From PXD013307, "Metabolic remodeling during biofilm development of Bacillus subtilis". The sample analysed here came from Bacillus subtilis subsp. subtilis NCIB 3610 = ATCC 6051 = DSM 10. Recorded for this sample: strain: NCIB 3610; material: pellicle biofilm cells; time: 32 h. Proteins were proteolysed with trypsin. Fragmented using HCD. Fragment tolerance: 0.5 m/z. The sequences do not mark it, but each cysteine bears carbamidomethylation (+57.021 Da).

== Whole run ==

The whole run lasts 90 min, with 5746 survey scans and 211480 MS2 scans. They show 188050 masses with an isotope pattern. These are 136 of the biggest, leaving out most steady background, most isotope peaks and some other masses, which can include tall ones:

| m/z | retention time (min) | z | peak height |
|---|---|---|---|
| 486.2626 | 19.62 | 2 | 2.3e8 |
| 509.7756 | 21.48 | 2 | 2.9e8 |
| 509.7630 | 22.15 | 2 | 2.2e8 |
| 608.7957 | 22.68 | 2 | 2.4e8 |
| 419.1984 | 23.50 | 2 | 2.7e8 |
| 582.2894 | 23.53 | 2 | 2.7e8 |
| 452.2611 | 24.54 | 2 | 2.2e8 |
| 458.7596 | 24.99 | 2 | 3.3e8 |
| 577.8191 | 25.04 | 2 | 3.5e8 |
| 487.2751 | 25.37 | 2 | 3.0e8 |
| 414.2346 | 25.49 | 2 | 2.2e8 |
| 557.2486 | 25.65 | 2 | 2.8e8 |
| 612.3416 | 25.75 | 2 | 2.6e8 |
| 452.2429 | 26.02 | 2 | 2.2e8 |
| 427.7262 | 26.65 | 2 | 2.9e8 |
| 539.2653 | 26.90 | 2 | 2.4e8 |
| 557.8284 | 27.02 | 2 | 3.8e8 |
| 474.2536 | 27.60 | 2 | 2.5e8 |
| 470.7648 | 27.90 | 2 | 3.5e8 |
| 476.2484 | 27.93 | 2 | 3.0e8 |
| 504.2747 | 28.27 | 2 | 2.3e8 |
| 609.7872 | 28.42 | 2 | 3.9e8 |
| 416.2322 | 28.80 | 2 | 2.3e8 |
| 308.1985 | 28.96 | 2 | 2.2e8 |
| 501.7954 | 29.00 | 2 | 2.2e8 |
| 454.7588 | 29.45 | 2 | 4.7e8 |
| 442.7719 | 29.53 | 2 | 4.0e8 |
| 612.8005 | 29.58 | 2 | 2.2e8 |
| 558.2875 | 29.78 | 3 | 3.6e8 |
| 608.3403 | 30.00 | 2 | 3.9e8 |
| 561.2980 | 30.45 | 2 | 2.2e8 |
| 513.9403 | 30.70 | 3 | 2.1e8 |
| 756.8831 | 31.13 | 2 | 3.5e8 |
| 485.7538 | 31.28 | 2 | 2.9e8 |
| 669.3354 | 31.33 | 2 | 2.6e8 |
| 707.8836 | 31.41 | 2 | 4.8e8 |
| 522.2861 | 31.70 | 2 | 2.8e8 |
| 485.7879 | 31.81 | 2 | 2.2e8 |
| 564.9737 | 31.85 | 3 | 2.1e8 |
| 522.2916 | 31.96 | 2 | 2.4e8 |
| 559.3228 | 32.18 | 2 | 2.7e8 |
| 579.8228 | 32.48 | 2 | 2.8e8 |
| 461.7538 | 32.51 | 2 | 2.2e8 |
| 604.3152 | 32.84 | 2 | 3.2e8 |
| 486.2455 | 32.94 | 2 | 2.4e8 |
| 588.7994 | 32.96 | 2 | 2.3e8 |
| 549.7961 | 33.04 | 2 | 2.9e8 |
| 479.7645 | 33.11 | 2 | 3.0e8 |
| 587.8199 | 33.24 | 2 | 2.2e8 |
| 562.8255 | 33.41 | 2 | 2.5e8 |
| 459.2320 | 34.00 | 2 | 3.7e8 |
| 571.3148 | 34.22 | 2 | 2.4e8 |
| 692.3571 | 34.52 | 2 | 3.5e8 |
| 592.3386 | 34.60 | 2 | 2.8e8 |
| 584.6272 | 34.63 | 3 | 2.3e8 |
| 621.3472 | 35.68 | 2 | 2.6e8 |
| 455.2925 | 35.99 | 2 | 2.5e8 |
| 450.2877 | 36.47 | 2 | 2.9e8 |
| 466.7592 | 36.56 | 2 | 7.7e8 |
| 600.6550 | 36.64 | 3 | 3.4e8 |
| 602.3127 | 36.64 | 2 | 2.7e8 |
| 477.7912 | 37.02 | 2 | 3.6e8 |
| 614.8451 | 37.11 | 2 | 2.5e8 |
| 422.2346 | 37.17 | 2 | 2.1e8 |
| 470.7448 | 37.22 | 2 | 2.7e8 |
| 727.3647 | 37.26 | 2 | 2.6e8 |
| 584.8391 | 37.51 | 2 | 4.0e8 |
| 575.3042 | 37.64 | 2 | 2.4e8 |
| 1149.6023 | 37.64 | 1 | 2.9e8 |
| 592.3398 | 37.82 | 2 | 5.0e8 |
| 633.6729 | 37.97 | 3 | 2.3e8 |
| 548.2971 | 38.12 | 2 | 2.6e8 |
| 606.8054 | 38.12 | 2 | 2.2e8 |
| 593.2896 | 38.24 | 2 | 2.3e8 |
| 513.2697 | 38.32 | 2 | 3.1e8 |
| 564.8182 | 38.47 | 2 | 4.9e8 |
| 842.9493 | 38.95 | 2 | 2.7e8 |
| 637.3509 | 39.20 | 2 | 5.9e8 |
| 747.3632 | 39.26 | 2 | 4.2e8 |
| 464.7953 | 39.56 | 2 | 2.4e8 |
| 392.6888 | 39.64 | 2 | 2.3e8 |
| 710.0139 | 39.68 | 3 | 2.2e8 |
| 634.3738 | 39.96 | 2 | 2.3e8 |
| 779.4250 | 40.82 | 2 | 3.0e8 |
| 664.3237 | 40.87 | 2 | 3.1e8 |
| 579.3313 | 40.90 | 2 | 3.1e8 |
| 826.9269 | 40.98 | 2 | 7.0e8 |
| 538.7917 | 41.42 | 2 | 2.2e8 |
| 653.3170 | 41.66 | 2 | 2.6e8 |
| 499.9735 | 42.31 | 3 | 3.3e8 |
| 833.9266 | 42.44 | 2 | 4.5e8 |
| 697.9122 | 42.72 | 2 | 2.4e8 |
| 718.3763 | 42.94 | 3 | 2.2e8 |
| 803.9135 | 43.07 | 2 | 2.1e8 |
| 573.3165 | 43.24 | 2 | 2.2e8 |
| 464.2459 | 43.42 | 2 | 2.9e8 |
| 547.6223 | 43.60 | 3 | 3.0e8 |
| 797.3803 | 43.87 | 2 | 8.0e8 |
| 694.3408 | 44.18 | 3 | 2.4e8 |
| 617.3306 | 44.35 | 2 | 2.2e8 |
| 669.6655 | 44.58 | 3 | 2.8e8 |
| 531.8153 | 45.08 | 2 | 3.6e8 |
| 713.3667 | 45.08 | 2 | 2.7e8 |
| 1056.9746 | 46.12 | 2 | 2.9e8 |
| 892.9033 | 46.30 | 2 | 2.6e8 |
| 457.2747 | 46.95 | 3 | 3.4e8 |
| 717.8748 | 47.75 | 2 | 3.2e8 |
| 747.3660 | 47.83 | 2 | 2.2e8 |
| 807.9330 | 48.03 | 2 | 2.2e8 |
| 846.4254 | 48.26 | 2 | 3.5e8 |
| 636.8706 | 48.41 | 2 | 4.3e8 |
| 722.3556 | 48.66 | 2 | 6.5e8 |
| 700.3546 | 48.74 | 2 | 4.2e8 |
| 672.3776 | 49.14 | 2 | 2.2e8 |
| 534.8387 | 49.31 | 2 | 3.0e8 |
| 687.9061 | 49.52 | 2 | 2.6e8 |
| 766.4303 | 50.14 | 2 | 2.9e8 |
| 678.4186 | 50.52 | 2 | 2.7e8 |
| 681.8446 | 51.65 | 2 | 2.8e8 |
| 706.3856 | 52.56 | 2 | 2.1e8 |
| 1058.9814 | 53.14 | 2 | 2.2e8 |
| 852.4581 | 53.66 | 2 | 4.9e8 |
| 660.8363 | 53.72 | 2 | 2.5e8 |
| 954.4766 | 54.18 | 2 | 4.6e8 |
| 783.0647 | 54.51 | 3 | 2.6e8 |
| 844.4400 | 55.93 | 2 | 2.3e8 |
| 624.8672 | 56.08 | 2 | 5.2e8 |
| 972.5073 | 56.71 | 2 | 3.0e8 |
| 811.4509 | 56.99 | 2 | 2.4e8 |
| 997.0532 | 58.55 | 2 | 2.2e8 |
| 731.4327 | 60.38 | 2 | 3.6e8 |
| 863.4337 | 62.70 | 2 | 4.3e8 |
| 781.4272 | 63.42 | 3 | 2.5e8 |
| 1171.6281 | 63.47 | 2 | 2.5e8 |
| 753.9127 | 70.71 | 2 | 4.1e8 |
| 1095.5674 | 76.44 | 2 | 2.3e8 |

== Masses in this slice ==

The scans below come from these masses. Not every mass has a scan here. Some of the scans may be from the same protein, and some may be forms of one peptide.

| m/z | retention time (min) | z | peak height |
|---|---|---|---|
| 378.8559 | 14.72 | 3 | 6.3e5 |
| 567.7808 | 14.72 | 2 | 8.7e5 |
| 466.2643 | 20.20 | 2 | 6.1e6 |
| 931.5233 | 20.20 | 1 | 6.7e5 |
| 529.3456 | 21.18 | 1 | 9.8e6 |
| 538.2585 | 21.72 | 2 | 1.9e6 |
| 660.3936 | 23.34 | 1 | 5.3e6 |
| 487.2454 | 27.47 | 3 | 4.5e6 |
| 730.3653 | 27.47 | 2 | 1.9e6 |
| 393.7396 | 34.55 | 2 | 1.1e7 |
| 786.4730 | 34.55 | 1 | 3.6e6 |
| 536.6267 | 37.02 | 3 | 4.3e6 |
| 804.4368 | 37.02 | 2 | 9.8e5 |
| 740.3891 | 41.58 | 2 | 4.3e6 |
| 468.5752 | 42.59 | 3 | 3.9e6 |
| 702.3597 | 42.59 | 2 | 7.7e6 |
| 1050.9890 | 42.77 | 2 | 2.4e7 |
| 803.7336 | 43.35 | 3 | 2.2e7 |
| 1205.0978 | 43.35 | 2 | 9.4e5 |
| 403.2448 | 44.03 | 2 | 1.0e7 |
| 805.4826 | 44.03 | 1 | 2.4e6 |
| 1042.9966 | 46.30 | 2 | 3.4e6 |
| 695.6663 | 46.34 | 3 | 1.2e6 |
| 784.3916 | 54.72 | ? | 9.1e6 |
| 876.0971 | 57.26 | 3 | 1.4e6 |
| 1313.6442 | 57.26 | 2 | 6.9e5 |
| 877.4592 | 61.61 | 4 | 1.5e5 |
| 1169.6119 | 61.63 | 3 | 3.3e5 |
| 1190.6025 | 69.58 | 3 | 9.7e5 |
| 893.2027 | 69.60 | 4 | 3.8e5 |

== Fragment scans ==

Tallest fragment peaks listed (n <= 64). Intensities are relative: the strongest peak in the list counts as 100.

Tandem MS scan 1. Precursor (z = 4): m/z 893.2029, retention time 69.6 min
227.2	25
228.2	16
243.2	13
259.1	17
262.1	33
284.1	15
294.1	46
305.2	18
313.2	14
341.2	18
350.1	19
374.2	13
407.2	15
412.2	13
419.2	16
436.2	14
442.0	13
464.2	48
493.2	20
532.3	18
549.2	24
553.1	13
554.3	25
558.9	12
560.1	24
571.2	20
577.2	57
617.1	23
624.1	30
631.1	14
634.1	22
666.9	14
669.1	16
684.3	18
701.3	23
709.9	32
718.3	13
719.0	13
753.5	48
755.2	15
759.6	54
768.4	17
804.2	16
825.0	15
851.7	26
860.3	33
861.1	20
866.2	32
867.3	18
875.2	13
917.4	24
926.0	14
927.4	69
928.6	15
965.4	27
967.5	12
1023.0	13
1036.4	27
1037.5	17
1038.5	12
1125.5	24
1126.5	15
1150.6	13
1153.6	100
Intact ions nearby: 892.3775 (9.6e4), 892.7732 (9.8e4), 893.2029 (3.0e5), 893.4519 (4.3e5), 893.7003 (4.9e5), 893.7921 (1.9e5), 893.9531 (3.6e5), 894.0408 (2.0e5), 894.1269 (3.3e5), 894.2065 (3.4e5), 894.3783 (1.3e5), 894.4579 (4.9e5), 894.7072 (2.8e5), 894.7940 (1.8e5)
Proposed peptide: TGGNFNNHIGLPLTVLAMPENTEIAVLEMGMSAK (90%)
From: UDP-N-acetylmuramoyl-tripeptide--D-alanyl-D-alanine ligase (murF, P96613)
Identified fragments: 305.2: y3, 436.2: y4, 493.2: y5, 624.1: y6, 753.5: y7, 866.2: y8, 965.4: y9, 1036.4: y10, 1125.5: b11, 719.0: b14 2+, 768.4: b15 2+, 825.0: b16 2+, 860.3: b17 2+, 926.0: y17 2+ or b18 2+, 867.3: y8 isotope, 1037.5: y10 isotope, 1126.5: b11 isotope

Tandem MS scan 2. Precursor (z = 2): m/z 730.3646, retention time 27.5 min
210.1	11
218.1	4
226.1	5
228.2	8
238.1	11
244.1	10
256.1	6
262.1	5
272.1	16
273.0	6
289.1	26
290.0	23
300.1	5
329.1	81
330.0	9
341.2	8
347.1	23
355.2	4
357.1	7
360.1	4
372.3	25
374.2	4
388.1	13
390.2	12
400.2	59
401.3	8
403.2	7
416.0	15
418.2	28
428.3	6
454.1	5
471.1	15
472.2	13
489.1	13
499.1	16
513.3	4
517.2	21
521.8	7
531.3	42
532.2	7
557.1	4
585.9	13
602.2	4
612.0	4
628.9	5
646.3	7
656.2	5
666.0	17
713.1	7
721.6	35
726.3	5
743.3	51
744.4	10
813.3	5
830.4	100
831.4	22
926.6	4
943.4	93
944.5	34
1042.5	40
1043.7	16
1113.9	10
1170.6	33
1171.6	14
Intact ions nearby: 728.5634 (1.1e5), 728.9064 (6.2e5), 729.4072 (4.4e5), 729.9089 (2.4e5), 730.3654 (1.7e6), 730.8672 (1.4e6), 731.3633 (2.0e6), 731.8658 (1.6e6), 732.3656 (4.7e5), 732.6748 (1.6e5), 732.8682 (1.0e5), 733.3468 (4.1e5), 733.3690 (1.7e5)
Proposed peptide: ECGAVISPDKIDR (99%)
From: UDP-N-acetylmuramoyl-tripeptide--D-alanyl-D-alanine ligase (murF, P96613)
Identified fragments: 403.2: y3, 531.3: y4, 646.3: y5, 743.3: y6, 372.3: y6 2+, 830.4: y7, 416.0: y7 2+, 943.4: y8, 1042.5: y9, 521.8: y9 2+, 1170.6: y11, 666.0: y12 2+, 347.1: b3, 418.2: b4, 517.2: b5, 513.3: y4-H2O, 726.3: y6-NH3, 329.1: b3-H2O, 400.2: b4-H2O, 499.1: b5-H2O, 262.1: a2, 390.2: a4, 489.1: a5, 602.2: a6, 272.1: y2-H2O or b2-H2O, 290.0: b2 or y2, 585.9: y11 2+ or b11 2+, 721.6: p-H2O 2+, 401.3: b4-H2O isotope, 532.2: y4 isotope, 744.4: y6 isotope, 831.4: y7 isotope, 944.5: y8 isotope, 1043.7: y9 isotope, 1171.6: y11 isotope

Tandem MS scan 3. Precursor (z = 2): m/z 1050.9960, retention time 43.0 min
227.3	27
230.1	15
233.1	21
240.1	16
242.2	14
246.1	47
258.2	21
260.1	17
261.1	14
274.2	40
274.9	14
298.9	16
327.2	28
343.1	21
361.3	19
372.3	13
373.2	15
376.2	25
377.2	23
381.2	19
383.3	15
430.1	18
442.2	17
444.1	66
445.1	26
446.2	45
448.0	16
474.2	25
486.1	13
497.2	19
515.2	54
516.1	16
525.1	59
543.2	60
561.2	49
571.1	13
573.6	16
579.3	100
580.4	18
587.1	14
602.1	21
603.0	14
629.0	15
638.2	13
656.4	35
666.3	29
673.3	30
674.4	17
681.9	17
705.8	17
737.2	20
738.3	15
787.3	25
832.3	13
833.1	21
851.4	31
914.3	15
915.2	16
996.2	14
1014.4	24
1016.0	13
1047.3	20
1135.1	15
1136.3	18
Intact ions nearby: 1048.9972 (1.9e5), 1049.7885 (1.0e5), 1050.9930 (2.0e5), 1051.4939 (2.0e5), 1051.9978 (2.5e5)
Proposed peptide: TDSGLSIINDAYNASPTSM(ox)K (99%)
From: UDP-N-acetylmuramoyl-tripeptide--D-alanyl-D-alanine ligase (murF, P96613)
Identified fragments: 381.2: y3, 579.3: y5, 666.3: y6, 737.2: y7, 851.4: y8, 1014.4: y9, 474.2: b5, 561.2: b6, 787.3: b8, 343.1: b4-H2O, 543.2: y10 2+ or b6-H2O, 580.4: y5 isotope

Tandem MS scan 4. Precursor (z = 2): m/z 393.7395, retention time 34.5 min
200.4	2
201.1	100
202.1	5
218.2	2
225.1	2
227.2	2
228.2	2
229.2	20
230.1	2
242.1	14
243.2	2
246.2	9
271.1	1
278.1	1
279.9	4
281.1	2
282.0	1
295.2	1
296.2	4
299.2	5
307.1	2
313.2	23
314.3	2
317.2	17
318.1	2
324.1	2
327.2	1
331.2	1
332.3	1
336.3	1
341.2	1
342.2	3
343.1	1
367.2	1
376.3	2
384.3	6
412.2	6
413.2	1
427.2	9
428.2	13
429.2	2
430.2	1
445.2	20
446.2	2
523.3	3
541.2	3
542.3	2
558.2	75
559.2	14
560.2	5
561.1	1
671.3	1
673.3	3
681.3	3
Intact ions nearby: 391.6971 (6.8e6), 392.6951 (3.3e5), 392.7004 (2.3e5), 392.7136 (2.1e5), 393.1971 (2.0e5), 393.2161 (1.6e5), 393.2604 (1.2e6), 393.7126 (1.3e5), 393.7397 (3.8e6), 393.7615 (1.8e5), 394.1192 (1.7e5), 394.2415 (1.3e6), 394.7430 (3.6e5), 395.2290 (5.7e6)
Proposed peptide: DLLQAVK (98%)
From: UDP-N-acetylmuramoyl-tripeptide--D-alanyl-D-alanine ligase (murF, P96613)
Identified fragments: 246.2: y2, 317.2: y3, 445.2: y4, 558.2: y5, 342.2: b3, 541.2: b5, 228.2: y2-H2O, 299.2: y3-H2O, 427.2: y4-H2O, 428.2: y4-NH3, 523.3: b5-H2O, 201.1: a2, 229.2: b2 or y2-NH3, 429.2: y4-NH3 isotope, 446.2: y4 isotope, 559.2: y5 isotope

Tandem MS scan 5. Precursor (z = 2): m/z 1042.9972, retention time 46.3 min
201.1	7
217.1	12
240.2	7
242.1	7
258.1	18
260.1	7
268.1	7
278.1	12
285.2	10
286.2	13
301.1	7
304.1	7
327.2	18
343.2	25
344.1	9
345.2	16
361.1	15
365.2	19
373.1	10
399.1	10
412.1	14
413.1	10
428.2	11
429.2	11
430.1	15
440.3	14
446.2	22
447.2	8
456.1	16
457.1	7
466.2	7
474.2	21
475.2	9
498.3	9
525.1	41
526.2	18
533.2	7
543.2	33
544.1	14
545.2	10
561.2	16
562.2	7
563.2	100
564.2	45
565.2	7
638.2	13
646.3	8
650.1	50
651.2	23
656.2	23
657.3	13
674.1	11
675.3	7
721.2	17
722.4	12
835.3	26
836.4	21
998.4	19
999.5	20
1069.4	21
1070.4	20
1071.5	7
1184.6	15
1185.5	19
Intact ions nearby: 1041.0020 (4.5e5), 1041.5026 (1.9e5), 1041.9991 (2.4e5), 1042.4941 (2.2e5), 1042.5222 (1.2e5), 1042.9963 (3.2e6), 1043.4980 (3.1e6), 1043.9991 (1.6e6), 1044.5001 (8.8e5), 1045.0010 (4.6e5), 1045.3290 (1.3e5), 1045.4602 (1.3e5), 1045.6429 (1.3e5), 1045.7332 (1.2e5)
Against scan 3, this peptide measures about 16.00 Da lighter. Recurring here: scan 3's b5 and b6. Moved by the same mass: scan 3's y3 to 365.2, y5 to 563.2, y7 to 721.2, y8 to 835.3, y9 to 998.4.
Proposed peptide: TDSGLSIINDAYNASPTSMK (99%)
From: UDP-N-acetylmuramoyl-tripeptide--D-alanyl-D-alanine ligase (murF, P96613)
Identified fragments: 278.1: y2, 365.2: y3, 466.2: y4, 563.2: y5, 721.2: y7, 835.3: y8, 998.4: y9, 1069.4: y10, 1184.6: y11, 217.1: b2, 304.1: b3, 361.1: b4, 474.2: b5, 561.2: b6, 674.1: b7, 260.1: y2-H2O, 456.1: b5-H2O, 543.2: b6-H2O, 656.2: b7-H2O, 999.5: b10-NH3, 446.2: a5, 533.2: a6, 646.3: a7, 650.1: y6 or y12 2+, 475.2: b5 isotope, 544.1: b6-H2O isotope, 562.2: b6 isotope, 564.2: y5 isotope

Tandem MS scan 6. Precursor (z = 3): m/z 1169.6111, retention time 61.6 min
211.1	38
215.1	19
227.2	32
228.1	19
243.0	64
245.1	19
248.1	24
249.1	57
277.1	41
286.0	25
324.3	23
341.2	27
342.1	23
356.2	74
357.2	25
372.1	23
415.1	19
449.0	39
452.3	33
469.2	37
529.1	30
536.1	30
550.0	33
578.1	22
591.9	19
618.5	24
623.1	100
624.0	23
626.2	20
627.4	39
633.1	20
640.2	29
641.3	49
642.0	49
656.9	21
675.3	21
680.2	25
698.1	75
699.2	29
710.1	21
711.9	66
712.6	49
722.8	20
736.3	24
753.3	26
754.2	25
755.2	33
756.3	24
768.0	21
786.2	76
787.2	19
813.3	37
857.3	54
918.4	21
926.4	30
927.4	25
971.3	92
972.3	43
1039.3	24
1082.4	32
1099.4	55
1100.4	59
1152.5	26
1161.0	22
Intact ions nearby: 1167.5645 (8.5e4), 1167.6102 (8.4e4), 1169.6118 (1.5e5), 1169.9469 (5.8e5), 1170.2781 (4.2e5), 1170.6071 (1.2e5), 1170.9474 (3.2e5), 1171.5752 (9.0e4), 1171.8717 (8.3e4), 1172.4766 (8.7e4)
Proposed peptide: LEIINGLKEDGVLIYIGDEPLLQNAYSCQTK (99%)
From: UDP-N-acetylmuramoyl-tripeptide--D-alanyl-D-alanine ligase (murF, P96613)
Identified fragments: 248.1: y2, 536.1: y4, 623.1: y5, 786.2: y6, 857.3: y7, 971.3: y8, 1099.4: y9, 711.9: y12 2+, 243.0: b2, 356.2: b3, 469.2: b4, 640.2: b6, 753.3: b7, 591.9: b11 2+, 641.3: b12 2+, 698.1: b13 2+, 736.3: b7-NH3, 215.1: a2, 357.2: b3 isotope, 624.0: y5 isotope, 787.2: y6 isotope, 972.3: y8 isotope

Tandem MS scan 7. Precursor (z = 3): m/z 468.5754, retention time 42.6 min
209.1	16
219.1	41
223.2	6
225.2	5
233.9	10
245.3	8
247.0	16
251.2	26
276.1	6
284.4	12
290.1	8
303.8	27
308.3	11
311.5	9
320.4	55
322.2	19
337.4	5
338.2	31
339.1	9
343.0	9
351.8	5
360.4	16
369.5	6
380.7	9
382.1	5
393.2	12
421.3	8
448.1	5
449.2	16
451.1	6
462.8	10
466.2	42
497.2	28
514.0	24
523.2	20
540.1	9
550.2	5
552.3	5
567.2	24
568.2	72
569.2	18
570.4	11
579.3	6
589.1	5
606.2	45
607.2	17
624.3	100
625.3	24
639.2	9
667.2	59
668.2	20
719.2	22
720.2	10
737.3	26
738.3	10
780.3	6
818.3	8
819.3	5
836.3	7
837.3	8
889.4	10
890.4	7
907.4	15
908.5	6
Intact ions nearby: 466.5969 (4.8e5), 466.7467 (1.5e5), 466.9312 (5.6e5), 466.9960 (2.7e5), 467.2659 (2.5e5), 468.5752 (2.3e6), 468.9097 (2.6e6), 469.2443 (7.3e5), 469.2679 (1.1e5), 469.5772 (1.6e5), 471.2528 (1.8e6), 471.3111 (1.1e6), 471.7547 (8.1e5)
Proposed peptide: DMIHAVLGTQYR (99%)
From: UDP-N-acetylmuramoyl-tripeptide--D-alanyl-D-alanine ligase (murF, P96613)
Identified fragments: 338.2: y2, 466.2: y3, 567.2: y4, 624.3: y5, 737.3: y6, 836.3: y7, 907.4: y8, 523.2: y9 2+, 579.3: y10 2+, 247.0: b2, 497.2: b4, 568.2: b5, 667.2: b6, 780.3: b7, 837.3: b8, 448.1: y3-H2O, 570.4: y10-H2O 2+, 219.1: a2, 606.2: b11-H2O 2+ or y5-H2O, 462.8: p-H2O 3+, 569.2: b5 isotope, 625.3: y5 isotope, 668.2: b6 isotope, 738.3: y6 isotope, 908.5: y8 isotope

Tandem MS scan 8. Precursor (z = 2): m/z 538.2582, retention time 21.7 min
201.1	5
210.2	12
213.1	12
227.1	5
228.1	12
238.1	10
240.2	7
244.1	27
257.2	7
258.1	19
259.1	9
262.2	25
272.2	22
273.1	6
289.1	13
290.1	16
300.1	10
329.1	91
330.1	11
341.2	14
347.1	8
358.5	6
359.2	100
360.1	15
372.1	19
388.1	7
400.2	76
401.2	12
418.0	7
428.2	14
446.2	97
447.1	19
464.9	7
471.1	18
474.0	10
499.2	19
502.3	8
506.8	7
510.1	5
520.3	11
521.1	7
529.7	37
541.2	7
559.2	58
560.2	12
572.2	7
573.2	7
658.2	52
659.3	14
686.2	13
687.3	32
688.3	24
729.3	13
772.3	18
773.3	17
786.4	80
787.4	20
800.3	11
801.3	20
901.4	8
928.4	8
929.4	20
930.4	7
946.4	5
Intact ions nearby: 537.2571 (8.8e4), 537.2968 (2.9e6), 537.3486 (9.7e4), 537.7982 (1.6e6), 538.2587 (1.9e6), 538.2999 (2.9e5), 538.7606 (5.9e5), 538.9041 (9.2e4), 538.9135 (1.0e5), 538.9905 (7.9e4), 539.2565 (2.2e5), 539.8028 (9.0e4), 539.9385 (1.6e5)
Against scan 2, the neutral mass is about 384.21 Da lighter. Recurring here: that scan's b3 and b4. Shifted by that mass: scan 2's y5 to 262.2 (y2 here), y6 to 359.2 (y3 here), y7 to 446.2 (y4 here), y8 to 559.2 (y5 here), y9 to 658.2 (y6 here).
Proposed peptide: ECGAVISPDK (99%)
From: UDP-N-acetylmuramoyl-tripeptide--D-alanyl-D-alanine ligase (murF, P96613)
Identified fragments: 262.2: y2, 359.2: y3, 446.2: y4, 559.2: y5, 658.2: y6, 729.3: y7, 786.4: y8, 946.4: y9, 474.0: y9 2+, 290.1: b2, 347.1: b3, 418.0: b4, 929.4: b9, 244.1: y2-H2O, 341.2: y3-H2O, 428.2: y4-H2O, 541.2: y5-H2O, 928.4: y9-H2O, 329.1: b3-H2O, 400.2: b4-H2O, 499.2: b5-H2O, 529.7: p-H2O 2+, 360.1: y3 isotope, 401.2: b4-H2O isotope, 447.1: y4 isotope, 560.2: y5 isotope, 659.3: y6 isotope, 787.4: y8 isotope, 930.4: b9 isotope

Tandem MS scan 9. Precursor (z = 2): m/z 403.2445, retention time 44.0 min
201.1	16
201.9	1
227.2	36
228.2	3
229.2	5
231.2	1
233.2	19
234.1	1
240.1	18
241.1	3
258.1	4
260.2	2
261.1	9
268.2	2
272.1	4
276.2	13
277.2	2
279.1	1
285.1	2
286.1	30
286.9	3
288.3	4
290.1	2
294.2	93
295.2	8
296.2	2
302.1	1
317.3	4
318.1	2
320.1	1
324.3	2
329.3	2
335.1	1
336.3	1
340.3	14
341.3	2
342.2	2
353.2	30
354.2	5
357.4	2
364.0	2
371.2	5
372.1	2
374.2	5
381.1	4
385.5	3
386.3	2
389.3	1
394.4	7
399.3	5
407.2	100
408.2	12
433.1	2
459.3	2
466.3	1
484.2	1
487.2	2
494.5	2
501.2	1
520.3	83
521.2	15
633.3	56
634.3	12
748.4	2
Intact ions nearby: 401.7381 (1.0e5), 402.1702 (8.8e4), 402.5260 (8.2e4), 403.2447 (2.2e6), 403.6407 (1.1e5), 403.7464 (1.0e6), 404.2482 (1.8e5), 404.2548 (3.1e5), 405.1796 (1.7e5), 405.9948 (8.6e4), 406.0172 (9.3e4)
Proposed peptide: GDLILFK (85%)
From: UDP-N-acetylmuramoyl-tripeptide--D-alanyl-D-alanine ligase (murF, P96613)
Identified fragments: 294.2: y2, 407.2: y3, 520.3: y4, 261.1: y4 2+, 633.3: y5, 317.3: y5 2+, 286.1: b3, 399.3: b4, 276.2: y2-H2O, 268.2: b3-H2O, 381.1: b4-H2O, 258.1: a3, 371.2: a4, 408.2: y3 isotope, 521.2: y4 isotope, 634.3: y5 isotope

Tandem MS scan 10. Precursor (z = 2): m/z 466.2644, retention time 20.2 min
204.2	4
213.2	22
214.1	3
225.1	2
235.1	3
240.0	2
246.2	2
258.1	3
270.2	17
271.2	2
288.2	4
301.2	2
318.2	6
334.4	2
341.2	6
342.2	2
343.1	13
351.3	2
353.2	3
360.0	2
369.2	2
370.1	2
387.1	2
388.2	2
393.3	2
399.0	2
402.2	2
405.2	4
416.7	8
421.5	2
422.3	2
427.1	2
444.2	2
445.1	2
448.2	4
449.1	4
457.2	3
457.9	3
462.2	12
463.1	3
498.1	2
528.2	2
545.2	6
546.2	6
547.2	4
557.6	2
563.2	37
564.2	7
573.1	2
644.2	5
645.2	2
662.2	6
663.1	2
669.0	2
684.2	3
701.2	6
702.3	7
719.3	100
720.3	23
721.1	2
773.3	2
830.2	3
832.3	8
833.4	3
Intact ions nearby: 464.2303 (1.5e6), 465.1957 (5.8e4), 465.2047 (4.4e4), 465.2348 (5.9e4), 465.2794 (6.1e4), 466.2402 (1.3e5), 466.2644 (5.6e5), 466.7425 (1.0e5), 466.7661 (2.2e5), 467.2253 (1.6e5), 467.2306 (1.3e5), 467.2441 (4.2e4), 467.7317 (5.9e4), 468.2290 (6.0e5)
Proposed peptide: VIGVTGSNGK (99%)
From: UDP-N-acetylmuramoyl-tripeptide--D-alanyl-D-alanine ligase (murF, P96613)
Identified fragments: 204.2: y2, 318.2: y3, 405.2: y4, 462.2: y5, 563.2: y6, 662.2: y7, 719.3: y8, 213.2: b2, 270.2: b3, 369.2: b4, 301.2: y3-NH3, 388.2: y4-NH3, 445.1: y5-NH3, 545.2: y6-H2O, 644.2: y7-H2O, 701.2: y8-H2O, 341.2: a4, 463.1: y5 isotope, 564.2: y6 isotope, 663.1: y7 isotope, 720.3: y8 isotope

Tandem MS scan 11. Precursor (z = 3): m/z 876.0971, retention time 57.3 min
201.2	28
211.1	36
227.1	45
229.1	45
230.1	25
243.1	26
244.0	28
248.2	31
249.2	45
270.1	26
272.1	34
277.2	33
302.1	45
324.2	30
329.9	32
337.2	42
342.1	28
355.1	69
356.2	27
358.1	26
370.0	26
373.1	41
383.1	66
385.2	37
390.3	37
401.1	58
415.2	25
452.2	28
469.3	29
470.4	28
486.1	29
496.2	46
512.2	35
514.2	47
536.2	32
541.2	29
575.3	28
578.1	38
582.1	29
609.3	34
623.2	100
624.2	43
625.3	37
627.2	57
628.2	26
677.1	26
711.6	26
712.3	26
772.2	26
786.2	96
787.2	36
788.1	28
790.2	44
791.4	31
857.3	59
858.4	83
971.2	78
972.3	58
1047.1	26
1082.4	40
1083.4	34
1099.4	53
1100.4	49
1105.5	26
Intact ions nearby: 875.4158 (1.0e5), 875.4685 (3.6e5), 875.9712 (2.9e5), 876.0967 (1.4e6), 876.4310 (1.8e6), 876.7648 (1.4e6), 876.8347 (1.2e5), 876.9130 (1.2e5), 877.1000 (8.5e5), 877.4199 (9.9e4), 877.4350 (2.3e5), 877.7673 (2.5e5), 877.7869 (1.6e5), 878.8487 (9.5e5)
Relative to scan 6, the neutral mass is about 880.54 Da lighter. The peaks in common include scan 6's y4, y5, y6, y7, y8, y9 and y12 2+. Moved by the same mass, divided by the ion's charge: that scan's b12 2+ to 201.2 (b4 2+ here).
Proposed peptide: EDGVLIYIGDEPLLQNAYSCQTK (99%)
From: UDP-N-acetylmuramoyl-tripeptide--D-alanyl-D-alanine ligase (murF, P96613)
Identified fragments: 536.2: y4, 623.2: y5, 786.2: y6, 857.3: y7, 971.2: y8, 1099.4: y9, 712.3: y12 2+, 302.1: b3, 401.1: b4, 201.2: b4 2+, 514.2: b5, 627.2: b6, 790.2: b7, 452.2: b8 2+, 358.1: y3-H2O, 383.1: b4-H2O, 772.2: b7-H2O, 486.1: y8 2+ or a5, 624.2: y5 isotope, 628.2: b6 isotope, 787.2: y6 isotope, 972.3: y8 isotope

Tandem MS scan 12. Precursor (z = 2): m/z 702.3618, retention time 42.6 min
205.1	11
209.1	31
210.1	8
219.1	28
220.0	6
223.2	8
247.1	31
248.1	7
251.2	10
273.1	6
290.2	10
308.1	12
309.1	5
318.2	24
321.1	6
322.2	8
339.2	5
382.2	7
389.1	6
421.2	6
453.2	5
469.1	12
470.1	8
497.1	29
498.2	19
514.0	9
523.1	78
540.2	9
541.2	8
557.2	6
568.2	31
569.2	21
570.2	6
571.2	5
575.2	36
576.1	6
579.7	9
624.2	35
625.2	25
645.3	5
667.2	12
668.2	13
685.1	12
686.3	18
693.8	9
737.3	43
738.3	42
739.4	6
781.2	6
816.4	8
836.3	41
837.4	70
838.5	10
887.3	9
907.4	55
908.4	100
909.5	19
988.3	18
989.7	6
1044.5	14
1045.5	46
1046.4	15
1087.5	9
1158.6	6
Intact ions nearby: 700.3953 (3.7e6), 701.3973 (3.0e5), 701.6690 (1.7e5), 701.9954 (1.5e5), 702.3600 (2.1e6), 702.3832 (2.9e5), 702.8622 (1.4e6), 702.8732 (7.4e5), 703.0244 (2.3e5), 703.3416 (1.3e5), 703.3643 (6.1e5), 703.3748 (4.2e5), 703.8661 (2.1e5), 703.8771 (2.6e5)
Same neutral mass as scan 7, at another charge and at about the same time. Shared peaks include scan 7's b6, b8, y5, y6, y7, y8, y9 2+ and y10 2+.
Proposed peptide: DMIHAVLGTQYR (99%)
From: UDP-N-acetylmuramoyl-tripeptide--D-alanyl-D-alanine ligase (murF, P96613)
Identified fragments: 624.2: y5, 737.3: y6, 836.3: y7, 907.4: y8, 1044.5: y9, 523.1: y9 2+, 579.7: y10 2+, 247.1: b2, 497.1: b4, 568.2: b5, 667.2: b6, 837.4: b8, 321.1: y2-NH3, 219.1: a2, 469.1: a4, 540.2: a5, 838.5: b8 isotope

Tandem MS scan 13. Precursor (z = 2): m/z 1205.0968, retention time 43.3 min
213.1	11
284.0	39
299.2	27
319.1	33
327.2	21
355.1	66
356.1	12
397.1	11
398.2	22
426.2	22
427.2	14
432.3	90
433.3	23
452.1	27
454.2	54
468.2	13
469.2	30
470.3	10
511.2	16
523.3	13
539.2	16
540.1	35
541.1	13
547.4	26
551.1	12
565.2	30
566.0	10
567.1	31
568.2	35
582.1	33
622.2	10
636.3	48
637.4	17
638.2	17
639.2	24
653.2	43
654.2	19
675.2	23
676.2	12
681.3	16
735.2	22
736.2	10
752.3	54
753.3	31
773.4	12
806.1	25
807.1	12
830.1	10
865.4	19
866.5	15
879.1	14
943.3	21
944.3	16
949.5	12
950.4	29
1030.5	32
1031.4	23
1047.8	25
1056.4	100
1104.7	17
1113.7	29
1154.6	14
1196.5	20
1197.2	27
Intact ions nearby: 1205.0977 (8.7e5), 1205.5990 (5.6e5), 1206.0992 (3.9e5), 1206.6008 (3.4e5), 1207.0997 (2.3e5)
Proposed peptide: LANPDAAVITNIGESHMQDLGSR (99%)
From: UDP-N-acetylmuramoyl-tripeptide--D-alanyl-D-alanine ligase (murF, P96613)
Identified fragments: 319.1: y3, 432.3: y4, 547.4: y5, 675.2: y6, 806.1: y7, 943.3: y8, 1030.5: y9, 879.1: y16 2+, 1056.4: y20 2+, 299.2: b3, 511.2: b5, 582.1: b6, 653.2: b7, 752.3: b8, 865.4: b9, 565.2: b6-NH3, 636.3: b7-NH3, 735.2: b8-NH3, 949.5: b10-NH3, 433.3: y4 isotope, 566.0: b6-NH3 isotope, 637.4: b7-NH3 isotope, 654.2: b7 isotope, 676.2: y6 isotope, 736.2: b8-NH3 isotope, 753.3: b8 isotope, 807.1: y7 isotope, 1031.4: y9 isotope

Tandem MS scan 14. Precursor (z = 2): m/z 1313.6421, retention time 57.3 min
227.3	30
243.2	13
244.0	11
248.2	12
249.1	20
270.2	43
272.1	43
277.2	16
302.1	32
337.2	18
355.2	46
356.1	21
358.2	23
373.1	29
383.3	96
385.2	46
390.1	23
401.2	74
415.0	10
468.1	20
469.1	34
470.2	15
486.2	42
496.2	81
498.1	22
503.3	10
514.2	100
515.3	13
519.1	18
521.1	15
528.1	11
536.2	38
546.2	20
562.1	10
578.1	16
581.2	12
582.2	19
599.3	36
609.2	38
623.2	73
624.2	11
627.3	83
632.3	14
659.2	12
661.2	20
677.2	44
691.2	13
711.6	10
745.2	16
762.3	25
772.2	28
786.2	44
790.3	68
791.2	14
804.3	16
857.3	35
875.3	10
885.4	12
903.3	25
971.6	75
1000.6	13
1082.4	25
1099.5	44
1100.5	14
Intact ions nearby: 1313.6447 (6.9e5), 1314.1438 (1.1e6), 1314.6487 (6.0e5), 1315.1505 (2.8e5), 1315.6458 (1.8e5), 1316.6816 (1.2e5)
The same neutral mass as scan 11, at another charge and at about the same time. Shared peaks include that scan's b5, b6, b7, y4, y5, y6, y7 and y9.
Proposed peptide: EDGVLIYIGDEPLLQNAYSCQTK (99%)
From: UDP-N-acetylmuramoyl-tripeptide--D-alanyl-D-alanine ligase (murF, P96613)
Identified fragments: 248.2: y2, 536.2: y4, 623.2: y5, 786.2: y6, 857.3: y7, 1099.5: y9, 1000.6: y17 2+, 302.1: b3, 401.2: b4, 514.2: b5, 627.3: b6, 790.3: b7, 903.3: b8, 358.2: y3-H2O, 1082.4: y9-NH3, 496.2: b5-H2O, 609.2: b6-H2O, 885.4: b8-H2O, 373.1: a4, 486.2: a5, 599.3: a6, 762.3: a7, 515.3: b5 isotope, 624.2: y5 isotope, 791.2: b7 isotope, 1100.5: y9 isotope

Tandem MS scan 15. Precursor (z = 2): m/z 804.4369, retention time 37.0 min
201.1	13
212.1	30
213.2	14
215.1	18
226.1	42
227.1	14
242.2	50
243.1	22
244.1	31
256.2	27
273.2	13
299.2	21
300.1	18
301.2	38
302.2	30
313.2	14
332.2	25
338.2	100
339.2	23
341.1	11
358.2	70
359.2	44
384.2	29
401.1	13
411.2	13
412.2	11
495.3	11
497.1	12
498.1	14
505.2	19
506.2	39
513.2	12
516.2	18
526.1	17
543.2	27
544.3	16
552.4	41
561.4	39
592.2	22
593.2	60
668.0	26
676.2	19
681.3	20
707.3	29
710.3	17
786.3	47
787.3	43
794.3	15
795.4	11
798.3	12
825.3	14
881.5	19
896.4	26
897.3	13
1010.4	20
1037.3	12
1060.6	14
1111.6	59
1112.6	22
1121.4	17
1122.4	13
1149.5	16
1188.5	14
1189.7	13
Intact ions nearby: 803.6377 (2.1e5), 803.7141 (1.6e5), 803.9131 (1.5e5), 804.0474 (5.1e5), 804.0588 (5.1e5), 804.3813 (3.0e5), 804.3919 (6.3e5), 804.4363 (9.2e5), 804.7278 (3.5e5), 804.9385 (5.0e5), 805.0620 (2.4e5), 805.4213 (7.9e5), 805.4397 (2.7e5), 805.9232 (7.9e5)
Proposed peptide: AAIQLTESLEGYGKK (99%)
From: UDP-N-acetylmuramoyl-tripeptide--D-alanyl-D-alanine ligase (murF, P96613)
Identified fragments: 332.2: y3, 495.3: y4, 552.4: y5, 681.3: y6, 794.3: y7, 881.5: y8, 1010.4: y9, 506.2: y9 2+, 1111.6: y10, 256.2: b3, 384.2: b4, 1112.6: y10 isotope

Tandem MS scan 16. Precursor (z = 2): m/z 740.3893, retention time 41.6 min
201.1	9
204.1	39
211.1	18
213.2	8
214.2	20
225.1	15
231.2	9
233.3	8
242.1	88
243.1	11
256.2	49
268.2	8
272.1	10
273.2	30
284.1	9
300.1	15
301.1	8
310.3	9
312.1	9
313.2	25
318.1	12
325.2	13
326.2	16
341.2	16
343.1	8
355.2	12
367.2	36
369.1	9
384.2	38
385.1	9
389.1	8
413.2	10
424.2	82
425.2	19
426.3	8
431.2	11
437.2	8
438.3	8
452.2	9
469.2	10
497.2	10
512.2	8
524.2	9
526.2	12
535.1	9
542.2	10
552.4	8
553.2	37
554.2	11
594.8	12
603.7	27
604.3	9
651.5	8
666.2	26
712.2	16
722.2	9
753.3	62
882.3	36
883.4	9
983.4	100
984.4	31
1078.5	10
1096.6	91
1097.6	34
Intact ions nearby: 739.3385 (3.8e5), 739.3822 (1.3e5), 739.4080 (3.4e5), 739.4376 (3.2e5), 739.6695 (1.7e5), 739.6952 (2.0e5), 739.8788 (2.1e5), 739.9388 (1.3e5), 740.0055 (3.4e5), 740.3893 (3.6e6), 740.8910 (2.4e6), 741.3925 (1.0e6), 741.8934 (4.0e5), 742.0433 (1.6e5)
Against scan 15, this peptide measures about 128.10 Da lighter. Recurring here: scan 15's b3 and b4. Shifted by that mass: that scan's y3 to 204.1 (y2 here), y4 to 367.2 (y3 here), y5 to 424.2 (y4 here), y6 to 553.2 (y5 here), y7 to 666.2 (y6 here).
Proposed peptide: AAIQLTESLEGYGK (99%)
From: UDP-N-acetylmuramoyl-tripeptide--D-alanyl-D-alanine ligase (murF, P96613)
Identified fragments: 204.1: y2, 367.2: y3, 424.2: y4, 553.2: y5, 666.2: y6, 753.3: y7, 882.3: y8, 983.4: y9, 1096.6: y10, 256.2: b3, 384.2: b4, 497.2: b5, 1078.5: y10-H2O, 469.2: a5, 385.1: b4 isotope, 425.2: y4 isotope, 554.2: y5 isotope, 883.4: y8 isotope, 984.4: y9 isotope, 1097.6: y10 isotope

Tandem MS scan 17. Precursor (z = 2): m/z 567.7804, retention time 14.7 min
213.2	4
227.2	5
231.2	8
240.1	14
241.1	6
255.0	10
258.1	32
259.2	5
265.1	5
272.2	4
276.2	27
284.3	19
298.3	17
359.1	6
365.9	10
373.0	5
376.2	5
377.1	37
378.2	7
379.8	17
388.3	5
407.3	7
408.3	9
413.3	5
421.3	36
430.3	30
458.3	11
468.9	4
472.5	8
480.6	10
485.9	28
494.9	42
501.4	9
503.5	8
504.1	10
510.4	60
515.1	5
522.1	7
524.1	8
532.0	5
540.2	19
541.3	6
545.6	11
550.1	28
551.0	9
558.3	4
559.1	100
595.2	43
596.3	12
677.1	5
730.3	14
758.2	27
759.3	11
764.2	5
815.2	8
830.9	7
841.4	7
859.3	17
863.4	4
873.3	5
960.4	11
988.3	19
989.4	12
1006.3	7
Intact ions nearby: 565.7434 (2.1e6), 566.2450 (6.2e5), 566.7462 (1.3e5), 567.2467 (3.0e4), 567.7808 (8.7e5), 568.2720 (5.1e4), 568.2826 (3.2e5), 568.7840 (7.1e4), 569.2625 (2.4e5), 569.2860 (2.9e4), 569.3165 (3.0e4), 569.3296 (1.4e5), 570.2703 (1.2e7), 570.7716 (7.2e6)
Proposed peptide: DRVSHYTEK (99%)
From: UDP-N-acetylmuramoyl-tripeptide--D-alanyl-D-alanine ligase (murF, P96613)
Identified fragments: 276.2: y2, 377.1: y3, 540.2: y4, 863.4: y7, 510.4: y8 2+, 458.3: b4, 595.2: b5, 758.2: b6, 379.8: b6 2+, 859.3: b7, 430.3: b7 2+, 988.3: b8, 494.9: b8 2+, 359.1: y3-H2O, 255.0: b2-NH3, 841.4: b7-H2O, 730.3: a6, 960.4: a8, 559.1: p-H2O 2+, 378.2: y3 isotope, 541.3: y4 isotope, 596.3: b5 isotope, 759.3: b6 isotope, 989.4: b8 isotope

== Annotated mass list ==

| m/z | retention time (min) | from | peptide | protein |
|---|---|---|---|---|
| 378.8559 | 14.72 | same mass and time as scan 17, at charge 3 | DRVSHYTEK | murF |
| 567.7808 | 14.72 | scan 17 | DRVSHYTEK | murF |
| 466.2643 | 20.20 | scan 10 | VIGVTGSNGK | murF |
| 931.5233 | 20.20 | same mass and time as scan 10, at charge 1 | VIGVTGSNGK | murF |
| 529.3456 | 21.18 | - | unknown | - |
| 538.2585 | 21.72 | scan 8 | ECGAVISPDK | murF |
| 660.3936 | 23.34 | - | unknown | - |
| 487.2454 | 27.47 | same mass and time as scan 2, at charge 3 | ECGAVISPDKIDR | murF |
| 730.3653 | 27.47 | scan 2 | ECGAVISPDKIDR | murF |
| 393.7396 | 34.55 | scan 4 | DLLQAVK | murF |
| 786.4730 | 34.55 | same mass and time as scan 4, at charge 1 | DLLQAVK | murF |
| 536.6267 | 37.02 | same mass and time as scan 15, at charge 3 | AAIQLTESLEGYGKK | murF |
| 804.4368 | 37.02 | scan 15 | AAIQLTESLEGYGKK | murF |
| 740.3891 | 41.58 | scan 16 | AAIQLTESLEGYGK | murF |
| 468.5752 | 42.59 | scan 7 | DMIHAVLGTQYR | murF |
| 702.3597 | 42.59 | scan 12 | DMIHAVLGTQYR | murF |
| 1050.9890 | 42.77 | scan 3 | TDSGLSIINDAYNASPTSM(ox)K | murF |
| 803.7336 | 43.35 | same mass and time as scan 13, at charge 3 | LANPDAAVITNIGESHMQDLGSR | murF |
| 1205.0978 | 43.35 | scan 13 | LANPDAAVITNIGESHMQDLGSR | murF |
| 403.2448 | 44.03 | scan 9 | GDLILFK | murF |
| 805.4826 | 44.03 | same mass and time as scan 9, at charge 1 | GDLILFK | murF |
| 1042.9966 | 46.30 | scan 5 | TDSGLSIINDAYNASPTSMK | murF |
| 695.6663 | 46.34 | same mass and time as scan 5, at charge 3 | TDSGLSIINDAYNASPTSMK | murF |
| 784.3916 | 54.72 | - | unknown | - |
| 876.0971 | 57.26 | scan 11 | EDGVLIYIGDEPLLQNAYSCQTK | murF |
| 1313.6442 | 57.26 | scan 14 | EDGVLIYIGDEPLLQNAYSCQTK | murF |
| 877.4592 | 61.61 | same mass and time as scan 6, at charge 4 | LEIINGLKEDGVLIYIGDEPLLQNAYSCQTK | murF |
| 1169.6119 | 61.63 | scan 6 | LEIINGLKEDGVLIYIGDEPLLQNAYSCQTK | murF |
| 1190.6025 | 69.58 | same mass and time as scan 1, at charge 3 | TGGNFNNHIGLPLTVLAMPENTEIAVLEMGMSAK | murF |
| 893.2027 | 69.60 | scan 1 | TGGNFNNHIGLPLTVLAMPENTEIAVLEMGMSAK | murF |

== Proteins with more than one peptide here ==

- Scans 1, 2, 3, 4, 5, 6, 7, 8, 9, 10, 11, 12, 13, 14, 15, 16 and 17: 14 peptides of UDP-N-acetylmuramoyl-tripeptide--D-alanyl-D-alanine ligase (murF, P96613). These scans cover residues 108-117, 122-133, 137-170, 179-201, 209-239, 321-355, 375-387, 409-417, 419-425 and 431-437 of its 457 residues.